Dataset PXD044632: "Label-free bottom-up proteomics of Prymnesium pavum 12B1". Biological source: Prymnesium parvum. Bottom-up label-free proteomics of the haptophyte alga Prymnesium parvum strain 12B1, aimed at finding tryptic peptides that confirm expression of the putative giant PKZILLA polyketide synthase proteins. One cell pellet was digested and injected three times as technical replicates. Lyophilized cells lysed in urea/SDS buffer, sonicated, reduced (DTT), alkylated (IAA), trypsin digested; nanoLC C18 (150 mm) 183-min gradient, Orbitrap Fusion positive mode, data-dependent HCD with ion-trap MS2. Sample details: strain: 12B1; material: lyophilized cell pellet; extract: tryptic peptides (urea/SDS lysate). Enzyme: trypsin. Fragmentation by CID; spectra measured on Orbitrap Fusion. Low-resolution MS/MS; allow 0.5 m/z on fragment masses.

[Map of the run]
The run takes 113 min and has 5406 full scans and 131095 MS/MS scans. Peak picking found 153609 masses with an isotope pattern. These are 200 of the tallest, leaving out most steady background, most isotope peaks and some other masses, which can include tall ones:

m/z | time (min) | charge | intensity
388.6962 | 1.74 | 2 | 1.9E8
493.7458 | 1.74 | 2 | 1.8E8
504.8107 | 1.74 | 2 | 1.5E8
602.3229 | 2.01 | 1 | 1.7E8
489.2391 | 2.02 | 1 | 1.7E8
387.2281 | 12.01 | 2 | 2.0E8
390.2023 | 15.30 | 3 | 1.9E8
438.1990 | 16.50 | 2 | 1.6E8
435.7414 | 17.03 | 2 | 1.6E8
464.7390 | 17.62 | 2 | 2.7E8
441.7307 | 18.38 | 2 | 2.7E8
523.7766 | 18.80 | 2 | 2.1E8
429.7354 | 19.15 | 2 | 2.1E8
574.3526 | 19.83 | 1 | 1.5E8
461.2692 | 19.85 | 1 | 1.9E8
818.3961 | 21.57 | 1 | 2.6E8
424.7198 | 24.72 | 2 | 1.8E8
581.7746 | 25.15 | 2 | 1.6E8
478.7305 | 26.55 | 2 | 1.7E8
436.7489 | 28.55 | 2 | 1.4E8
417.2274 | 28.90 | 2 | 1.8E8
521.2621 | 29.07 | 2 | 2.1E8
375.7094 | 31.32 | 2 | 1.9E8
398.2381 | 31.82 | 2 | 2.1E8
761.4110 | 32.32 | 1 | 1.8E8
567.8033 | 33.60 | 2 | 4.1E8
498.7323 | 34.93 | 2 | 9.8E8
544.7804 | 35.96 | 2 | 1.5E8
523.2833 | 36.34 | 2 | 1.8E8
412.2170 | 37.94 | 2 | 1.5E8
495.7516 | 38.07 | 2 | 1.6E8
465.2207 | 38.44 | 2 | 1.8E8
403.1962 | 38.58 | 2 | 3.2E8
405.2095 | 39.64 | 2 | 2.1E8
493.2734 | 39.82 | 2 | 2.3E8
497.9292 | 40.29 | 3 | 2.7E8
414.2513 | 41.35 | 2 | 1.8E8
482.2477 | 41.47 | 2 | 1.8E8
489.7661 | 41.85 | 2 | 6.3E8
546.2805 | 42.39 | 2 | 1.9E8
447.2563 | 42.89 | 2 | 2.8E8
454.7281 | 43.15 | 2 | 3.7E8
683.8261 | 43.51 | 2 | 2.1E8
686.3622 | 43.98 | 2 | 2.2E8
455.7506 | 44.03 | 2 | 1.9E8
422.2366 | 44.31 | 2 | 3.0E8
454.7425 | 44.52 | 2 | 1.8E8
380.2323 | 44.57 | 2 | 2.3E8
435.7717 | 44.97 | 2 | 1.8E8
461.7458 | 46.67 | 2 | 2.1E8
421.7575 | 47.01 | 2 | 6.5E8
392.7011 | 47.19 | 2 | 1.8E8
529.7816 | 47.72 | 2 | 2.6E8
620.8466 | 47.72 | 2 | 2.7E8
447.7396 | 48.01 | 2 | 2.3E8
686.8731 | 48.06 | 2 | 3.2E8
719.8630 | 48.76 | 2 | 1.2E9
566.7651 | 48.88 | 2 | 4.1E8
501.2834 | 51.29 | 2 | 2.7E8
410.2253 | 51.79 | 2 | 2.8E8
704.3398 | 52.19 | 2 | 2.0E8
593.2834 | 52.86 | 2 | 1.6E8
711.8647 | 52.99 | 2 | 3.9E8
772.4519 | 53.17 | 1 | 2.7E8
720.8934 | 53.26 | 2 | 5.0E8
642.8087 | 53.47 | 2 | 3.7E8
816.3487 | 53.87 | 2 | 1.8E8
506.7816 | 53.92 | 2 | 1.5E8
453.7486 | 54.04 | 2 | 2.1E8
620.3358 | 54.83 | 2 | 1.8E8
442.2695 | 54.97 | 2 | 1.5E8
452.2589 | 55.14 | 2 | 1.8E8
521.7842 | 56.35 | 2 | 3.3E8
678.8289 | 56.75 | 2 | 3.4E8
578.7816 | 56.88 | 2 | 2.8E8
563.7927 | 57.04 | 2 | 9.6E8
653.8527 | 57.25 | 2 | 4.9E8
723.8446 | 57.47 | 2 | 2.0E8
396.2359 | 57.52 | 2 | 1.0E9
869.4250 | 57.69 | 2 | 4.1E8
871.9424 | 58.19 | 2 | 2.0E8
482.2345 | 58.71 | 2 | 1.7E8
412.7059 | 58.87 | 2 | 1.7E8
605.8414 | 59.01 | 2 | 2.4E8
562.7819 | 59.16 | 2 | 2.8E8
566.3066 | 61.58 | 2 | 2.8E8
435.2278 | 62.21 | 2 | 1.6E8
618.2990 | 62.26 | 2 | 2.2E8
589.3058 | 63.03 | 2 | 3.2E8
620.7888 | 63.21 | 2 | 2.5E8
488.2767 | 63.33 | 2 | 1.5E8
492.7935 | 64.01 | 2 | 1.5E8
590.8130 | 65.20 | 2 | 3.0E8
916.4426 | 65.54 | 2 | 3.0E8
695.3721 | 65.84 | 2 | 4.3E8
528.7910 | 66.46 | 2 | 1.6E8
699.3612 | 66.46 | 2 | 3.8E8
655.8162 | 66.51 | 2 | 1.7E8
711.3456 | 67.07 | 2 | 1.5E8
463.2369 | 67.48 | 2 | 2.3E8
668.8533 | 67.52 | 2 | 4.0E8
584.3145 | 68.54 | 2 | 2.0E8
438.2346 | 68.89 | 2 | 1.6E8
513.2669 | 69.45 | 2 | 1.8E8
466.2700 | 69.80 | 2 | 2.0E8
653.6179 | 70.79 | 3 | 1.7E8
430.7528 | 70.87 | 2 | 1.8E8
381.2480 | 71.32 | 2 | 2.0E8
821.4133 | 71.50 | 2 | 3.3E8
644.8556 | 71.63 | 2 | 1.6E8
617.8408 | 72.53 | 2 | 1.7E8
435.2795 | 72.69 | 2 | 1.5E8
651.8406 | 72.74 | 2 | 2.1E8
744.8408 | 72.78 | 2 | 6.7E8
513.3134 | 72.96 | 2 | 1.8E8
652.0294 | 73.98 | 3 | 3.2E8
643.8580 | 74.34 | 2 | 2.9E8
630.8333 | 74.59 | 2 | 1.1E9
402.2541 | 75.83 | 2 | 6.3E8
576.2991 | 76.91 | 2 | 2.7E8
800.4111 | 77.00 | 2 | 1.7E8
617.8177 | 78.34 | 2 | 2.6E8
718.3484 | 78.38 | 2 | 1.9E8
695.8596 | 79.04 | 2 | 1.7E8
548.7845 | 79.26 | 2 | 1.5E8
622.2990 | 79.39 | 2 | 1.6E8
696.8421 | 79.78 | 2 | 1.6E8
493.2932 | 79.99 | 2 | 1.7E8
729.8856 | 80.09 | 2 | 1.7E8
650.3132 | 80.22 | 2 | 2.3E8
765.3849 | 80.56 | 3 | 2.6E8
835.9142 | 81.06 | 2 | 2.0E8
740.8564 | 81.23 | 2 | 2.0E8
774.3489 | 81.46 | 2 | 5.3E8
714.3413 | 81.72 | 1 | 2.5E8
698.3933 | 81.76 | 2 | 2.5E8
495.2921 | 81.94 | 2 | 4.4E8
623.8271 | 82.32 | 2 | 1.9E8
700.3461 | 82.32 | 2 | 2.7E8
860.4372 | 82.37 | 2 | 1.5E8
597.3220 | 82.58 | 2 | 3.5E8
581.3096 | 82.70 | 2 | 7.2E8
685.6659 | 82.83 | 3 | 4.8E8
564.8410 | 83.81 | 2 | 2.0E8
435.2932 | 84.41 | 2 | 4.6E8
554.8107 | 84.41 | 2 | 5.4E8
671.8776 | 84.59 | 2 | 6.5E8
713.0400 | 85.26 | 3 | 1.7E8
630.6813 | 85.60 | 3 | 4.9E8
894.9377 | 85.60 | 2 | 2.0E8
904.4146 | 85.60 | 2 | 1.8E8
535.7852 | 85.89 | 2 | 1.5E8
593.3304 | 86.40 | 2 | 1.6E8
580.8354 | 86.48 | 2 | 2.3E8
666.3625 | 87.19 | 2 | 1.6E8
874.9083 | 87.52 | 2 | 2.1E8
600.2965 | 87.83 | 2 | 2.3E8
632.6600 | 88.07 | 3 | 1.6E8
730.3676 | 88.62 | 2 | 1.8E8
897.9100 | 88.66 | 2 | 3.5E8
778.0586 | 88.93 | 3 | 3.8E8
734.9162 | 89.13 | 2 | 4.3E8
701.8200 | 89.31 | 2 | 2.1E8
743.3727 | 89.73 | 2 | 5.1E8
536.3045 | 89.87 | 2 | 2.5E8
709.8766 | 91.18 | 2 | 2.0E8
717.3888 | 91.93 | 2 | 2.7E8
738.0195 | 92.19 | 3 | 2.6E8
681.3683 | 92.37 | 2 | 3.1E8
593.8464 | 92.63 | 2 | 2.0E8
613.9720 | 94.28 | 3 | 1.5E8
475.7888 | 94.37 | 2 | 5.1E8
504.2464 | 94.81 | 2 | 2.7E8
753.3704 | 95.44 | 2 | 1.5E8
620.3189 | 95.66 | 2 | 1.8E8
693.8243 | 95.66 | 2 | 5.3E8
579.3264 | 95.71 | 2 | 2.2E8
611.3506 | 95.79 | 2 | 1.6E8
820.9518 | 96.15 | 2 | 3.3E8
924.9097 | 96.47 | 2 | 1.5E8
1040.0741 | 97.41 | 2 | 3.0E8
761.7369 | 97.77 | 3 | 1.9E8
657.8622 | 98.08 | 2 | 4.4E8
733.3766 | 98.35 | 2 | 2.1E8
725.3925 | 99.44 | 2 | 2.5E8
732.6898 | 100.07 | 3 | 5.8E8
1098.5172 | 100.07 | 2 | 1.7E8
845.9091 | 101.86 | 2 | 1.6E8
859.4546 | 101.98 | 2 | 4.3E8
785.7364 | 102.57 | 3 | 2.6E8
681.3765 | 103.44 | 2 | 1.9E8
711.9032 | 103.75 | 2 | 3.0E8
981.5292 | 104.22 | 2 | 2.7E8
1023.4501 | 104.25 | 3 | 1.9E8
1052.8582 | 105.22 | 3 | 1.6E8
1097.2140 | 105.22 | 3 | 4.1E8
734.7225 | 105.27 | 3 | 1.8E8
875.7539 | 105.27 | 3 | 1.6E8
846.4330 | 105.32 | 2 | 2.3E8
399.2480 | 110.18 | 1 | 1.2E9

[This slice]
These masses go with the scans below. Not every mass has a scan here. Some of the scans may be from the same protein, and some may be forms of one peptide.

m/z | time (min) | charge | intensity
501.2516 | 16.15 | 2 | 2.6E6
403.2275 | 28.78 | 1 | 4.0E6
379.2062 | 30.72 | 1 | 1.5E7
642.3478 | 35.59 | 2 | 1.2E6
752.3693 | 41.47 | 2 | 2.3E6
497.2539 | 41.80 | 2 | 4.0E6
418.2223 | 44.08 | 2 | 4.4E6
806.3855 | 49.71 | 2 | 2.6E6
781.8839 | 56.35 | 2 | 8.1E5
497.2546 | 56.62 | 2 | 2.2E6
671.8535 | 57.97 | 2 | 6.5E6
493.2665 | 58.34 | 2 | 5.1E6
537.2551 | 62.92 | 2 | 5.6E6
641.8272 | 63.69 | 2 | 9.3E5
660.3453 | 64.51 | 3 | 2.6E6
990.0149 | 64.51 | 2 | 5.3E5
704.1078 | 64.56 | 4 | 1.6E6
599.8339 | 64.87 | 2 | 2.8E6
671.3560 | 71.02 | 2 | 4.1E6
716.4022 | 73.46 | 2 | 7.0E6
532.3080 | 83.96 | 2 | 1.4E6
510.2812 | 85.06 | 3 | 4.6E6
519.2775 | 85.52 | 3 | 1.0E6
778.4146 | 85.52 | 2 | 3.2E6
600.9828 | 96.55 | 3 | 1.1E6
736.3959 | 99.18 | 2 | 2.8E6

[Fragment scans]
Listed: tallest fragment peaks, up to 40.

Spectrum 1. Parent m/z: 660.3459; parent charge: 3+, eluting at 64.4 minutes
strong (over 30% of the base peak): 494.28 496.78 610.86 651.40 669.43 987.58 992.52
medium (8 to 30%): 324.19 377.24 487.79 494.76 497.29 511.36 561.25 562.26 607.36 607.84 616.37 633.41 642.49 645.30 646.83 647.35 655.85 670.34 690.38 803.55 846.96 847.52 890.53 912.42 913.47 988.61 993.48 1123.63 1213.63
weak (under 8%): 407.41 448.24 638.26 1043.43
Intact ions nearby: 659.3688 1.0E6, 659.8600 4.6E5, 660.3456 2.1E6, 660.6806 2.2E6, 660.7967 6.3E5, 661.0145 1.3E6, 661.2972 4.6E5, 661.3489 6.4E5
Rank 1: ASKPVGEPPEPSLELATEK, probability 0.99
Source protein: Uncharacterized protein (AB1Y20_021734, A0AB34JN27)
Peak labels: 377.24: y3, 448.24: y4, 561.25: y5, 690.38: y6, 803.55: y7, 890.53: y8, 987.58: y9, 494.28: y9^2, 1213.63: y11, 607.36: y11^2, 655.85: y12^2, 846.96: y16^2, 669.43: b7, 992.52: b10, 496.78: b10^2, 645.30: b13^2, 646.83: y12-H2O^2, 651.40: b7-H2O, 487.79: b10-H2O^2, 670.34: b7+i, 988.61: y9+i, 993.48: b10+i

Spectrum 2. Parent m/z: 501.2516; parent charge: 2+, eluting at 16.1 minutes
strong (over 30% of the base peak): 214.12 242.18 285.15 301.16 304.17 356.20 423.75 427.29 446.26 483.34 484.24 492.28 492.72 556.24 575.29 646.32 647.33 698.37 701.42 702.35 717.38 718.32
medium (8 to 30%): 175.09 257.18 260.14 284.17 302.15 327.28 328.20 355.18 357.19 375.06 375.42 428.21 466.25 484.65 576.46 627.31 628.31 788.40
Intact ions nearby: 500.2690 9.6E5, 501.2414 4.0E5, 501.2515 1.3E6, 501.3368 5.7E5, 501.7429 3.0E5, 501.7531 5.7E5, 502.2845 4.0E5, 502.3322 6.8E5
Rank 1: AAAAAAEAAER, probability 0.98
Source protein: Uncharacterized protein (AB1Y20_021261, A0AB34JLJ7)
Peak labels: 175.09: y1, 304.17: y2, 375.06: y3, 446.26: y4, 575.29: y5, 646.32: y6, 717.38: y7, 788.40: y8, 214.12: b3, 285.15: b4, 356.20: b5, 427.29: b6, 556.24: b7, 627.31: b8, 698.37: b9, 257.18: a4, 492.28: prec-H2O^2, 576.46: y5+i, 647.33: y6+i, 718.32: y7+i

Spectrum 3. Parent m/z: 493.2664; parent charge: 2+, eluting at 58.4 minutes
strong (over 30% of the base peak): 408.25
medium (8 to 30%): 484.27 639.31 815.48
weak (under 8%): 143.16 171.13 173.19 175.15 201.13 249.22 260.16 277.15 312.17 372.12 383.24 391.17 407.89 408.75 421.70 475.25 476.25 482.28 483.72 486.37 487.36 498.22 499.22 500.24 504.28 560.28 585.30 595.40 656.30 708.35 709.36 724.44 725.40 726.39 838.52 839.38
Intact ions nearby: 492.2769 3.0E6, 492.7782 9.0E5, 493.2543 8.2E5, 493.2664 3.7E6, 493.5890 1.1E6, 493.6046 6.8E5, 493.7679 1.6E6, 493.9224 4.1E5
Rank 1: AVPDVLSER, probability 0.98
Source protein: Uncharacterized protein (AB1Y20_021734, A0AB34JN27)
Peak labels: 175.15: y1, 391.17: y3, 815.48: y7, 408.25: y7^2, 171.13: b2, 383.24: b4, 482.28: b5, 595.40: b6, 487.36: y4-NH3, 585.30: y5-H2O, 484.27: prec-H2O^2

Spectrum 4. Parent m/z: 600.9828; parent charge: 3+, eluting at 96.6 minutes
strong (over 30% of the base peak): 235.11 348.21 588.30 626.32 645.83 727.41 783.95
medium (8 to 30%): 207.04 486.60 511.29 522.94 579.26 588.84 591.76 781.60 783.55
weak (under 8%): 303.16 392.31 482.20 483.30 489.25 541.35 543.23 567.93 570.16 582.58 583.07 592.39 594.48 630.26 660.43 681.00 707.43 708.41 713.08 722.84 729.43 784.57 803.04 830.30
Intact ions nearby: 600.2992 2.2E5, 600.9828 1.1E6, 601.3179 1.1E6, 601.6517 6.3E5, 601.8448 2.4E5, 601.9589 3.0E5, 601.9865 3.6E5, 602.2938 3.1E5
Rank 1: AYLYDPTPVHVALWR, probability 0.99
Source protein: Fatty acid desaturase domain-containing protein (AB1Y20_015821, A0AB34K415)
Peak labels: 781.60: y6, 489.25: y8^2, 588.30: y10^2, 645.83: y11^2, 727.41: y12^2, 783.95: y13^2, 522.94: y13^3, 235.11: b2, 348.21: b3, 511.29: b4, 626.32: b5, 579.26: b10^2, 207.04: a2, 483.30: a4

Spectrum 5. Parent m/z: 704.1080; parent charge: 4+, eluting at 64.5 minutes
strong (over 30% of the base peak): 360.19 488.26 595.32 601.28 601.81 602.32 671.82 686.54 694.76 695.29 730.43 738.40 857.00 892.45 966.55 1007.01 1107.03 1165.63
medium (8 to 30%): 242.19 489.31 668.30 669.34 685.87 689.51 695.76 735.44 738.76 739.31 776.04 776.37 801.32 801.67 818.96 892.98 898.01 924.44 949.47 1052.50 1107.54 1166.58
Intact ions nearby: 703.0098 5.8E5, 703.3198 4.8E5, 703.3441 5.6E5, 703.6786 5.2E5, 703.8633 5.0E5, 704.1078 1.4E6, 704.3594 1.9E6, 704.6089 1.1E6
Rank 1: GETHVPVVVGARPGIENAGGDAEIQNAR, probability 0.90
Source protein: Fatty acid desaturase domain-containing protein (AB1Y20_015821, A0AB34K415)
Peak labels: 360.19: y3, 488.26: y4, 601.28: y5, 730.43: y6, 801.32: y7, 601.81: b12^2, 735.44: b15^2, 857.00: b17^2, 892.45: b18^2, 595.32: b18^3, 949.47: b20^2, 1007.01: b21^2, 671.82: b21^3, 1107.03: b23^2, 738.40: b23^3, 776.04: b24^3, 818.96: b25^3, 489.31: y4+i

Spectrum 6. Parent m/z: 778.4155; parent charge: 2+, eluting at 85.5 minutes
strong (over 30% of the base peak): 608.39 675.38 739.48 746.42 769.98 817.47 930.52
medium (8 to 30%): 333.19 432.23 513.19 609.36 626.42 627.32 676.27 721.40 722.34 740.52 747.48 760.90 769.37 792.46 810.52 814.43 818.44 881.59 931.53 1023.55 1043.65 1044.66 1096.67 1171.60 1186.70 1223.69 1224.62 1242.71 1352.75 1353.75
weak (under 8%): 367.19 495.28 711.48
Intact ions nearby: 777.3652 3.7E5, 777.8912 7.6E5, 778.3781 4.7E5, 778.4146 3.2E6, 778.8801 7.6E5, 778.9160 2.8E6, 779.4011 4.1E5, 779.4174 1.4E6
Rank 1: ELAAQLLAANEVEGK, probability 0.99
Source protein: Uncharacterized protein (AB1Y20_021734, A0AB34JN27)
Peak labels: 333.19: y3, 432.23: y4, 675.38: y6, 746.42: y7, 817.47: y8, 930.52: y9, 1043.65: y10, 1171.60: y11, 1242.71: y12, 513.19: b5, 626.42: b6, 739.48: b7, 810.52: b8, 881.59: b9, 1223.69: b12, 1352.75: b13, 1224.62: y12-H2O, 367.19: b4-H2O, 495.28: b5-H2O, 608.39: b6-H2O, 721.40: b7-H2O, 792.46: b8-H2O, 711.48: a7, 1096.67: a11, 769.37: prec-H2O^2, 627.32: b6+i, 676.27: y6+i, 740.52: b7+i, 747.48: y7+i, 818.44: y8+i, 931.53: y9+i, 1044.66: y10+i, 1353.75: b13+i

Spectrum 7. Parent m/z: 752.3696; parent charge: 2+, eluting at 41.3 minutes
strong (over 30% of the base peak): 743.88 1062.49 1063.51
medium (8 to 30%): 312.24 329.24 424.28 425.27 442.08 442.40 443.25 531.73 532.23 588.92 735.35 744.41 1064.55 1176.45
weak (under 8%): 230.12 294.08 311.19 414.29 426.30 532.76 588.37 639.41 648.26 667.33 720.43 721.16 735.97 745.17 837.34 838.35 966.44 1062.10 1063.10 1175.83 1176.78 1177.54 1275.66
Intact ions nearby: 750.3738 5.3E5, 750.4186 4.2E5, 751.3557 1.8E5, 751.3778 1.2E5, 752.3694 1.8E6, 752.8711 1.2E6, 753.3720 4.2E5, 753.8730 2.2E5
Rank 1: QTVLPGANDASTSSR, probability 0.90
Source protein: Uncharacterized protein (AB1Y20_021734, A0AB34JN27)
Peak labels: 837.34: y8, 1062.49: y11, 532.23: y11^2, 588.37: y12^2, 230.12: b2, 329.24: b3, 442.40: b4, 667.33: b7, 311.19: b3-H2O, 312.24: b3-NH3, 424.28: b4-H2O, 425.27: b4-NH3, 414.29: a4, 639.41: a7, 426.30: b4-NH3+i

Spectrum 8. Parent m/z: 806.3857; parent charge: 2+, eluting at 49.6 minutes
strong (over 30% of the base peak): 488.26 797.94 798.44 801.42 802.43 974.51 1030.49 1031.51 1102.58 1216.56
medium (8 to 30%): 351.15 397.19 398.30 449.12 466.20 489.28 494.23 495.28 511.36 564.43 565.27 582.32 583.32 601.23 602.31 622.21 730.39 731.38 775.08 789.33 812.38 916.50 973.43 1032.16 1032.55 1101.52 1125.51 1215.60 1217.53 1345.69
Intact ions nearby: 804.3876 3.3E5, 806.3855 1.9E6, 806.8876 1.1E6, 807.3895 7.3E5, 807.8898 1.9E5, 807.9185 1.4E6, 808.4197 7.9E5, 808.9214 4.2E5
Relative to scan 5, this peptide measures about 1201.65 Da lighter. The peaks in common include that scan's y4, y5, y6 and y7.
Rank 1: PGIENAGGDAEIQNAR, probability 0.99
Source protein: Fatty acid desaturase domain-containing protein (AB1Y20_015821, A0AB34K415)
Peak labels: 488.26: y4, 601.23: y5, 730.39: y6, 801.42: y7, 916.50: y8, 973.43: y9, 1030.49: y10, 1101.52: y11, 1215.60: y12, 397.19: b4, 511.36: b5, 582.32: b6, 494.23: b5-NH3, 564.43: b6-H2O, 565.27: b6-NH3, 622.21: b7-NH3, 489.28: y4+i, 731.38: y6+i

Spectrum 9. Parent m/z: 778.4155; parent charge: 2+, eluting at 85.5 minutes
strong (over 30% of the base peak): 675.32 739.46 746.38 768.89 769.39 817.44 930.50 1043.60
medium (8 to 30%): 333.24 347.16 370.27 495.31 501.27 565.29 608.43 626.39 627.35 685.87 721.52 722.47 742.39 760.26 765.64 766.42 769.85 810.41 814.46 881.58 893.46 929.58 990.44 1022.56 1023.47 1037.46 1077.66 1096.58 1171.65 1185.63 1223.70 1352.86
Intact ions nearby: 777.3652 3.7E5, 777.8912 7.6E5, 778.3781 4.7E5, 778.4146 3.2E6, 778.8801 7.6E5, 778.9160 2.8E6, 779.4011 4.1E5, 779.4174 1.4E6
The same precursor as scan 6 and at about the same time. The peaks in common include scan 6's b13, y3, y6, y7, y8, y9, y10 and y11.
Rank 1: ELAAQLLAANEVEGK, probability 0.99
Source protein: Uncharacterized protein (AB1Y20_021734, A0AB34JN27)
Peak labels: 333.24: y3, 675.32: y6, 746.38: y7, 817.44: y8, 930.50: y9, 1043.60: y10, 1171.65: y11, 626.39: b6, 739.46: b7, 810.41: b8, 881.58: b9, 1223.70: b12, 1352.86: b13, 495.31: b5-H2O, 608.43: b6-H2O, 721.52: b7-H2O, 769.39: prec-H2O^2, 627.35: b6+i

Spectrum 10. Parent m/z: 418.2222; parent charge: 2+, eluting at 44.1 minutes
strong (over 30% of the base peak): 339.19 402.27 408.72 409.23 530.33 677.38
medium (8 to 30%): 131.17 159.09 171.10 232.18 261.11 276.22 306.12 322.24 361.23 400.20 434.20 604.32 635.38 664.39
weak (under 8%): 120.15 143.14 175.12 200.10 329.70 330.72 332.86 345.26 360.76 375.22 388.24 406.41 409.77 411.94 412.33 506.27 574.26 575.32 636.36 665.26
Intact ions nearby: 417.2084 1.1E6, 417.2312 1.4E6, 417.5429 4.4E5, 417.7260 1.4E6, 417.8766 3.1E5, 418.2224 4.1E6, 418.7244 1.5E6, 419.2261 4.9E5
Rank 1: SAFQGLGR, probability 0.99
Source protein: Uncharacterized protein (AB1Y20_021734, A0AB34JN27)
Peak labels: 175.12: y1, 232.18: y2, 345.26: y3, 402.27: y4, 530.33: y5, 677.38: y6, 339.19: y6^2, 159.09: b2, 306.12: b3, 434.20: b4, 604.32: b6, 131.17: a2, 409.23: prec-H2O^2, 120.15: immonium F

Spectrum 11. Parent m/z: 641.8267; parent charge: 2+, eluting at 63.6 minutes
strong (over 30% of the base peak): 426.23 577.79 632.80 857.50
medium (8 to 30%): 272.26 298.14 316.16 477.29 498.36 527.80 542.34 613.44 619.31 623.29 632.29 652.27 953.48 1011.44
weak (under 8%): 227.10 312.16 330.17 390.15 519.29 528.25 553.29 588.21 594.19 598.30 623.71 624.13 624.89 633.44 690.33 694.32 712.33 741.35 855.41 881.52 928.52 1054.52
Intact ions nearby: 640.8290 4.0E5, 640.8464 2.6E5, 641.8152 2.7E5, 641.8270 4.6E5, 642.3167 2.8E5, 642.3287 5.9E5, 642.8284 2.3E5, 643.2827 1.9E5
Rank 1: GAPEAPAFGNVPR, probability 0.99
Source protein: Uncharacterized protein (AB1Y20_021261, A0AB34JLJ7)
Peak labels: 272.26: y2, 542.34: y5, 857.50: y8, 928.52: y9, 577.79: y11^2, 613.44: y12^2, 426.23: b5, 594.19: b7, 741.35: b8, 1011.44: b11, 632.80: prec-H2O^2

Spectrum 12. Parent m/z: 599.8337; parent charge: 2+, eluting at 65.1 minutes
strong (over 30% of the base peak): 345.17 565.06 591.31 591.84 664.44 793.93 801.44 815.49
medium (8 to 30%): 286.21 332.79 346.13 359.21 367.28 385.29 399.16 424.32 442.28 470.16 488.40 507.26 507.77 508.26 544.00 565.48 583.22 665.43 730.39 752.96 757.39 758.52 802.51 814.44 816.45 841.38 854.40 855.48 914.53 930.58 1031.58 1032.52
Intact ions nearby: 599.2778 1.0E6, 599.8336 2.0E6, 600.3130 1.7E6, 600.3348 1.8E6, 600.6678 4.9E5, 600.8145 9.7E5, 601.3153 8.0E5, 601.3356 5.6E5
Rank 1: ALTVGPSDIPTK, probability 0.90
Source protein: Fatty acid desaturase domain-containing protein (AB1Y20_015821, A0AB34K415)
Peak labels: 345.17: y3, 757.39: y7, 814.44: y8, 507.77: y10^2, 286.21: b3, 385.29: b4, 442.28: b5, 854.40: b9, 367.28: b4-H2O, 424.32: b5-H2O, 591.31: prec-H2O^2

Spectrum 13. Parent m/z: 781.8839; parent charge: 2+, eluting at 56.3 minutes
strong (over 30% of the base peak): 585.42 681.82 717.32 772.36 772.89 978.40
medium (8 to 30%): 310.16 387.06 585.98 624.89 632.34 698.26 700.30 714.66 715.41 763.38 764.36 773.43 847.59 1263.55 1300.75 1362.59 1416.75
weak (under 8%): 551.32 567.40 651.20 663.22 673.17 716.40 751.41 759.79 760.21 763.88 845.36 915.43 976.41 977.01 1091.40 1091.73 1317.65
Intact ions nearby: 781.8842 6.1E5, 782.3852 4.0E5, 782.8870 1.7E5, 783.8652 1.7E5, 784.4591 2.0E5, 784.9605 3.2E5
Rank 1: TVVGDDEFDPNKVK, probability 0.99
Source protein: Uncharacterized protein (AB1Y20_021734, A0AB34JN27)
Peak labels: 585.42: y5, 700.30: y6, 847.59: y7, 976.41: y8, 1091.40: y9, 1263.55: y11, 632.34: y11^2, 1362.59: y12, 681.82: y12^2, 978.40: b9, 1317.65: b12, 1416.75: b13, 567.40: y5-H2O, 698.26: b7-H2O, 845.36: b8-H2O, 1300.75: b12-NH3, 772.89: prec-H2O^2

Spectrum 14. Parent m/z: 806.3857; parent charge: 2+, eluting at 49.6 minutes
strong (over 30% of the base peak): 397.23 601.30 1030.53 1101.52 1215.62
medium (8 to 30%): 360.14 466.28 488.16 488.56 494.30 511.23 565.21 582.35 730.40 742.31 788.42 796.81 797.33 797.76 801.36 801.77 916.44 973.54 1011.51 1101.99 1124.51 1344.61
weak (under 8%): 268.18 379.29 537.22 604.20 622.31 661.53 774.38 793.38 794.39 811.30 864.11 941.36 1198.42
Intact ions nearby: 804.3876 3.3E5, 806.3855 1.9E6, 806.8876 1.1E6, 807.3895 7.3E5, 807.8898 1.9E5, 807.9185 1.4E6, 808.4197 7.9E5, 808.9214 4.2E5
The same precursor as scan 8 and at about the same time. Shared peaks include that scan's y5, y6, y7, y8, y9, y10, y11 and y12.
Rank 1: PGIENAGGDAEIQNAR, probability 0.99
Source protein: Fatty acid desaturase domain-containing protein (AB1Y20_015821, A0AB34K415)
Peak labels: 360.14: y3, 488.16: y4, 601.30: y5, 730.40: y6, 801.36: y7, 916.44: y8, 973.54: y9, 1030.53: y10, 1101.52: y11, 1215.62: y12, 1344.61: y13, 268.18: b3, 397.23: b4, 511.23: b5, 582.35: b6, 811.30: b9, 1011.51: b11, 1124.51: b12, 1198.42: y12-NH3, 379.29: b4-H2O, 494.30: b5-NH3, 565.21: b6-NH3, 622.31: b7-NH3, 793.38: b9-H2O, 794.39: b9-NH3, 797.33: prec-H2O^2

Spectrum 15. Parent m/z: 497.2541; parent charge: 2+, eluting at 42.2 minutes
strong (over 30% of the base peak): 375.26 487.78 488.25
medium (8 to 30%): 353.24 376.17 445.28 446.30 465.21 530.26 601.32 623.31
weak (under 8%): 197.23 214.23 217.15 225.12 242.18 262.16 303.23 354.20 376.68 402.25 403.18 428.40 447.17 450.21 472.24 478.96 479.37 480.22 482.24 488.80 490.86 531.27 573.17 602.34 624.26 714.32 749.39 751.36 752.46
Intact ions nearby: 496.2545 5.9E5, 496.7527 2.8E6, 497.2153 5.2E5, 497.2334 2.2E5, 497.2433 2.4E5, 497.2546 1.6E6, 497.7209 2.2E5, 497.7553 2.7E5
Rank 1: YVPQLMDK, probability 0.80; something else, probability 0.20
Source protein: Uncharacterized protein (AB1Y20_021734, A0AB34JN27), if the peptide is right
Peak labels: 262.16: y2, 601.32: b5, 375.26: y3-H2O, 487.78: prec-H2O^2, 602.34: b5+i

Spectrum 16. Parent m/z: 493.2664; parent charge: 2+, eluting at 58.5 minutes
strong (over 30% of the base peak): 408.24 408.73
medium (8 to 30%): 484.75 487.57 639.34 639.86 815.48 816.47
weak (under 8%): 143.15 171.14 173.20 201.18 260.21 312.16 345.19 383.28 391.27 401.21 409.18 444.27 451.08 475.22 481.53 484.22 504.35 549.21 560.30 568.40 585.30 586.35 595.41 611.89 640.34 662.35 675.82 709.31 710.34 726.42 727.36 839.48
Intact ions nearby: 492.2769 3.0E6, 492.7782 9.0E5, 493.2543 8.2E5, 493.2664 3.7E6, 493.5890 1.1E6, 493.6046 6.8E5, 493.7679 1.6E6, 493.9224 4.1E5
Same precursor as scan 3 and at about the same time. The peaks in common include that scan's b2, y7 and y7^2.
Rank 1: AVPDVLSER, probability 0.95
Source protein: Uncharacterized protein (AB1Y20_021734, A0AB34JN27)
Peak labels: 504.35: y4, 815.48: y7, 408.24: y7^2, 171.14: b2, 143.15: a2, 484.22: prec-H2O^2, 816.47: y7+i

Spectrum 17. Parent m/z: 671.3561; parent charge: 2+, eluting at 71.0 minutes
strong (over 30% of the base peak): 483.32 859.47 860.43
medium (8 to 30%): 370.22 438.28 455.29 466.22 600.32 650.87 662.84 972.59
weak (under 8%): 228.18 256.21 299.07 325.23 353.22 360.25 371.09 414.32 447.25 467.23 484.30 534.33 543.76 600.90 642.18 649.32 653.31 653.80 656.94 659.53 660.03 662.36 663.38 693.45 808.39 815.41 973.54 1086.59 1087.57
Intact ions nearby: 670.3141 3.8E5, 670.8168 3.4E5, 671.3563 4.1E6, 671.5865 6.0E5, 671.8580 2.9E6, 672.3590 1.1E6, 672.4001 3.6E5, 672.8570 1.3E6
Rank 1: AALNLPLDSSGQR, probability 0.99
Source protein: Uncharacterized protein (AB1Y20_021734, A0AB34JN27)
Peak labels: 360.25: y3, 447.25: y4, 534.33: y5, 649.32: y6, 859.47: y8, 972.59: y9, 1086.59: y10, 543.76: y10^2, 600.32: y11^2, 256.21: b3, 370.22: b4, 483.32: b5, 693.45: b7, 808.39: b8, 353.22: b4-NH3, 466.22: b5-NH3, 228.18: a3, 455.29: a5, 662.36: prec-H2O^2, 371.09: b4+i, 467.23: b5-NH3+i, 484.30: b5+i, 860.43: y8+i, 973.54: y9+i, 1087.57: y10+i

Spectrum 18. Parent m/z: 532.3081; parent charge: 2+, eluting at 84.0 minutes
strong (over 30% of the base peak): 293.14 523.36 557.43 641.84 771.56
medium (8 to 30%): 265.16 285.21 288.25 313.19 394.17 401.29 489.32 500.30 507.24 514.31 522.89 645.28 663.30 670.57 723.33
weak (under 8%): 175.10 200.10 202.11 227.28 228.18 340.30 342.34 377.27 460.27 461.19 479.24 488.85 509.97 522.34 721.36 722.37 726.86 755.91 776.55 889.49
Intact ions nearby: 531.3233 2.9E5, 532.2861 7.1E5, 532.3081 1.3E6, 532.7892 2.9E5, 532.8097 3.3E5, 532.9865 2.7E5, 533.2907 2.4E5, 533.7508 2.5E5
Rank 1: YETLGVLIR, probability 0.99
Source protein: Uncharacterized protein (AB1Y20_021734, A0AB34JN27)
Peak labels: 175.10: y1, 288.25: y2, 401.29: y3, 500.30: y4, 557.43: y5, 670.57: y6, 771.56: y7, 293.14: b2, 394.17: b3, 507.24: b4, 663.30: b6, 776.55: b7, 889.49: b8, 489.32: b4-H2O, 645.28: b6-H2O, 265.16: a2, 479.24: a4, 523.36: prec-H2O^2

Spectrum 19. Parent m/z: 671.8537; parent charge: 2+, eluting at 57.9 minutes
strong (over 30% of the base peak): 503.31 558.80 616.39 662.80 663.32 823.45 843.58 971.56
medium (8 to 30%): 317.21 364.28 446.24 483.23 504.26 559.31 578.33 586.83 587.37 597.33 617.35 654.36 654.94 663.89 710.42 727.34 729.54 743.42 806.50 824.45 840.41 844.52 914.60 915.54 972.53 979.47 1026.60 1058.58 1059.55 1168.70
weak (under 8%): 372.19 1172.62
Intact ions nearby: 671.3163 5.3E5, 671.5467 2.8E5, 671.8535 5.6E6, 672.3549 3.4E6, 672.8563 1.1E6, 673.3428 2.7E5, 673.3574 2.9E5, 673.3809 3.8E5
Rank 1: VANSGANLLGEAAR, probability 0.99
Source protein: Uncharacterized protein (AB1Y20_021734, A0AB34JN27)
Peak labels: 317.21: y3, 446.24: y4, 503.31: y5, 616.39: y6, 729.54: y7, 843.58: y8, 914.60: y9, 971.56: y10, 1058.58: y11, 1172.62: y12, 586.83: y12^2, 372.19: b4, 727.34: b8, 840.41: b9, 1026.60: b11, 1168.70: b13, 483.23: b6-NH3, 597.33: b7-NH3, 710.42: b8-NH3, 823.45: b9-NH3, 663.32: prec-H2O^2, 504.26: y5+i, 617.35: y6+i, 824.45: b9-NH3+i, 844.52: y8+i, 915.54: y9+i, 972.53: y10+i, 1059.55: y11+i

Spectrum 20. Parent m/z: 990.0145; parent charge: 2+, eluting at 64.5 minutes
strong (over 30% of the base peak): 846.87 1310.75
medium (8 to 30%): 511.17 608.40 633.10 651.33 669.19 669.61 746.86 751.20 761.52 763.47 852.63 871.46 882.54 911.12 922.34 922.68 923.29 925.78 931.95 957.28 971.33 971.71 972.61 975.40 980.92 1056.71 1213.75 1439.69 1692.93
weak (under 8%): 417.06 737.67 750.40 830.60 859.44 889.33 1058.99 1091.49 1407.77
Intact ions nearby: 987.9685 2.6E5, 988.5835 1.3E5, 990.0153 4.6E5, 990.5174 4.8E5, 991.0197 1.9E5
The same neutral mass as scan 1, at another charge and at about the same time. Shared peaks include that scan's b7, y11 and y16^2.
Rank 1: ASKPVGEPPEPSLELATEK, probability 0.90
Source protein: Uncharacterized protein (AB1Y20_021734, A0AB34JN27)
Peak labels: 1213.75: y11, 1310.75: y12, 1439.69: y13, 1692.93: y16, 846.87: y16^2, 911.12: y17^2, 669.19: b7, 852.63: b17^2, 651.33: b7-H2O, 975.40: b10-NH3, 980.92: prec-H2O^2

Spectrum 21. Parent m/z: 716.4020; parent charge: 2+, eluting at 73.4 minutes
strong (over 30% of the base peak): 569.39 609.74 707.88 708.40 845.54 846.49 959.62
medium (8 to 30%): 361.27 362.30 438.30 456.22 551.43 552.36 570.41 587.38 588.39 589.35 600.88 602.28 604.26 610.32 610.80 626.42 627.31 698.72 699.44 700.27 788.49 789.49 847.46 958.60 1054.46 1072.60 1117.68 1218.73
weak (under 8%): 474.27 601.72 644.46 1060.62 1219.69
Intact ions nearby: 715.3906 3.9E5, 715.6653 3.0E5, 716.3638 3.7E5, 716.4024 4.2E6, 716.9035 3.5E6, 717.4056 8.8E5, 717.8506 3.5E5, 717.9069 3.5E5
Rank 1: TLTGTIGAQEVTLK, probability 0.90
Source protein: Uncharacterized protein (AB1Y20_021734, A0AB34JN27)
Peak labels: 361.27: y3, 589.35: y5, 788.49: y7, 845.54: y8, 958.60: y9, 609.74: y12^2, 474.27: b5, 587.38: b6, 644.46: b7, 699.44: y6-H2O, 456.22: b5-H2O, 569.39: b6-H2O, 626.42: b7-H2O, 707.88: prec-H2O^2

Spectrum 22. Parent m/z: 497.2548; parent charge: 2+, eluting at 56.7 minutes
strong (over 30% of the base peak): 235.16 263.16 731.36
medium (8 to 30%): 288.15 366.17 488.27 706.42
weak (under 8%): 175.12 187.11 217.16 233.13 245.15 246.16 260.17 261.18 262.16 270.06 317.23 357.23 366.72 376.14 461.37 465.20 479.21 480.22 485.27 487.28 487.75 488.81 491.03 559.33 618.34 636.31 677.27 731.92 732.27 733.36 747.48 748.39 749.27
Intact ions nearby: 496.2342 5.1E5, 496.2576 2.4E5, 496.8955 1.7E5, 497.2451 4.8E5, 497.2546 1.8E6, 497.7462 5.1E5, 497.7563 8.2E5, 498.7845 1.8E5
Rank 1: YVPQLMDK, probability 0.90
Source protein: Uncharacterized protein (AB1Y20_021734, A0AB34JN27)
Peak labels: 262.16: y2, 731.36: y6, 366.17: y6^2, 263.16: b2, 235.16: a2

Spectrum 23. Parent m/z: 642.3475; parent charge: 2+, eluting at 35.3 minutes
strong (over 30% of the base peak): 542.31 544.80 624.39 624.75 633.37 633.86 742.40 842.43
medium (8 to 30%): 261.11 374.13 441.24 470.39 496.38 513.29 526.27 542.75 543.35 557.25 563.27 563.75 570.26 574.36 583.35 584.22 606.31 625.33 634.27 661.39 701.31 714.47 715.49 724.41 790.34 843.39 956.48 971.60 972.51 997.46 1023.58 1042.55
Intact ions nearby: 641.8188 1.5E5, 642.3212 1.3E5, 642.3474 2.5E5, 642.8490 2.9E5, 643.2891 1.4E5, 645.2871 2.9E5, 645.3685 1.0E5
Rank 1: VAAAEQATPALNK, probability 0.99
Source protein: Fatty acid desaturase domain-containing protein (AB1Y20_015821, A0AB34K415)
Peak labels: 261.11: y2, 374.13: y3, 542.31: y5, 714.47: y7, 842.43: y8, 971.60: y9, 1042.55: y10, 557.25: y11^2, 570.26: b6, 742.40: b8, 1023.58: b11, 724.41: b8-H2O, 633.37: prec-H2O^2, 843.39: y8+i

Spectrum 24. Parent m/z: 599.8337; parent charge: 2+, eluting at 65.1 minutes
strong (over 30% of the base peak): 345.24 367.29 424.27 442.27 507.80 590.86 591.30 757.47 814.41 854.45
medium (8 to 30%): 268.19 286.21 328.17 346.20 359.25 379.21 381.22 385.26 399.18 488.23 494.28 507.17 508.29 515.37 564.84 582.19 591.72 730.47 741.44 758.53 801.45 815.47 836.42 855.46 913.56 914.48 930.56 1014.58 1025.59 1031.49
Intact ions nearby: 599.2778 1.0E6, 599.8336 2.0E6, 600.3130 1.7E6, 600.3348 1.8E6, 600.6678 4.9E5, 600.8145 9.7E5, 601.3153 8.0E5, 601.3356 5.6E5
The same precursor as scan 12 and at about the same time. Shared peaks include scan 12's b3, b4, b5, b9, y3, y7, y8 and y10^2.
Rank 1: ALTVGPSDIPTK, probability 0.99
Source protein: Fatty acid desaturase domain-containing protein (AB1Y20_015821, A0AB34K415)
Peak labels: 345.24: y3, 757.47: y7, 379.21: y7^2, 814.41: y8, 913.56: y9, 1014.58: y10, 507.80: y10^2, 286.21: b3, 385.26: b4, 442.27: b5, 741.44: b8, 854.45: b9, 328.17: y3-NH3, 268.19: b3-H2O, 367.29: b4-H2O, 424.27: b5-H2O, 836.42: b9-H2O, 590.86: prec-H2O^2, 758.53: y7+i, 815.47: y8+i, 855.46: b9+i, 914.48: y9+i

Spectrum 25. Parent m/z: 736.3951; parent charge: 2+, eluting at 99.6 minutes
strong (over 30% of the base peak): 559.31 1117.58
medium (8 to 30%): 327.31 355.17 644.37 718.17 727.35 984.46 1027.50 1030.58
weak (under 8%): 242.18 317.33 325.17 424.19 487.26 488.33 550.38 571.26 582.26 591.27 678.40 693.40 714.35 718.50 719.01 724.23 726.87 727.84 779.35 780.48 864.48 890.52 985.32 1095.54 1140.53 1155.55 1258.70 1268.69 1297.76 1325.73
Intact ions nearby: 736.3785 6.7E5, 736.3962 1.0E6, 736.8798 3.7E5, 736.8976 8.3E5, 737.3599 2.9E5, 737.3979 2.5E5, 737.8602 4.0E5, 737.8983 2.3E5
Rank 1: unassigned

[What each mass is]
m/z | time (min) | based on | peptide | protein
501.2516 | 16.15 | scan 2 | AAAAAAEAAER | Uncharacterized protein (A0AB34JLJ7)
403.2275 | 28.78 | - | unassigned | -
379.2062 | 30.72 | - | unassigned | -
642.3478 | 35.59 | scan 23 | VAAAEQATPALNK | Fatty acid desaturase domain-containing protein (A0AB34K415)
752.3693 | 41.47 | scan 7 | QTVLPGANDASTSSR | Uncharacterized protein (A0AB34JN27)
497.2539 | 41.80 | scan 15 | YVPQLMDK (uncertain) | Uncharacterized protein (A0AB34JN27), if the peptide is right
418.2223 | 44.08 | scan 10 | SAFQGLGR | Uncharacterized protein (A0AB34JN27)
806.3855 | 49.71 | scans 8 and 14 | PGIENAGGDAEIQNAR | Fatty acid desaturase domain-containing protein (A0AB34K415)
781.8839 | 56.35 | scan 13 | TVVGDDEFDPNKVK | Uncharacterized protein (A0AB34JN27)
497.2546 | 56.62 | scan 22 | YVPQLMDK | Uncharacterized protein (A0AB34JN27)
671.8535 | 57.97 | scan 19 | VANSGANLLGEAAR | Uncharacterized protein (A0AB34JN27)
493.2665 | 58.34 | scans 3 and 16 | AVPDVLSER | Uncharacterized protein (A0AB34JN27)
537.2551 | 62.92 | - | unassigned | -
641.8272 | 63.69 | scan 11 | GAPEAPAFGNVPR | Uncharacterized protein (A0AB34JLJ7)
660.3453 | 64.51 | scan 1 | ASKPVGEPPEPSLELATEK | Uncharacterized protein (A0AB34JN27)
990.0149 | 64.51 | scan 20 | ASKPVGEPPEPSLELATEK | Uncharacterized protein (A0AB34JN27)
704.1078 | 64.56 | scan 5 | GETHVPVVVGARPGIENAGGDAEIQNAR | Fatty acid desaturase domain-containing protein (A0AB34K415)
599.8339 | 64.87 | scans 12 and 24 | ALTVGPSDIPTK | Fatty acid desaturase domain-containing protein (A0AB34K415)
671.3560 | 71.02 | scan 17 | AALNLPLDSSGQR | Uncharacterized protein (A0AB34JN27)
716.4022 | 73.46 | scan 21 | TLTGTIGAQEVTLK | Uncharacterized protein (A0AB34JN27)
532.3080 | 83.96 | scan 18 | YETLGVLIR | Uncharacterized protein (A0AB34JN27)
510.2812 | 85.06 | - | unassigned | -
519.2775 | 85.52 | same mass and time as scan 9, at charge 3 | ELAAQLLAANEVEGK | Uncharacterized protein (A0AB34JN27)
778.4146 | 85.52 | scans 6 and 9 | ELAAQLLAANEVEGK | Uncharacterized protein (A0AB34JN27)
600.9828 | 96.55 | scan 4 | AYLYDPTPVHVALWR | Fatty acid desaturase domain-containing protein (A0AB34K415)
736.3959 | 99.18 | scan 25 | unassigned | -

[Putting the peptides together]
- Scans 1, 3, 6, 7, 9, 10, 13, 16, 17, 18, 19, 20, 21 and 22: 11 peptides of Uncharacterized protein (AB1Y20_021734, A0AB34JN27). These scans cover residues 11-42, 230-238, 249-257, 278-292, 309-330, 742-755, 767-788 and 833-847 of its 854 residues. Scan 15 may belong here too.
- Scans 2 and 11: 2 peptides of Uncharacterized protein (AB1Y20_021261, A0AB34JLJ7). These scans cover residues 317-327 and 477-489 of its 635 residues.
- Scans 4, 5, 8, 12, 14, 23 and 24: 5 peptides of Fatty acid desaturase domain-containing protein (AB1Y20_015821, A0AB34K415). These scans cover residues 32-44, 55-66, 184-211 and 389-403 of its 426 residues.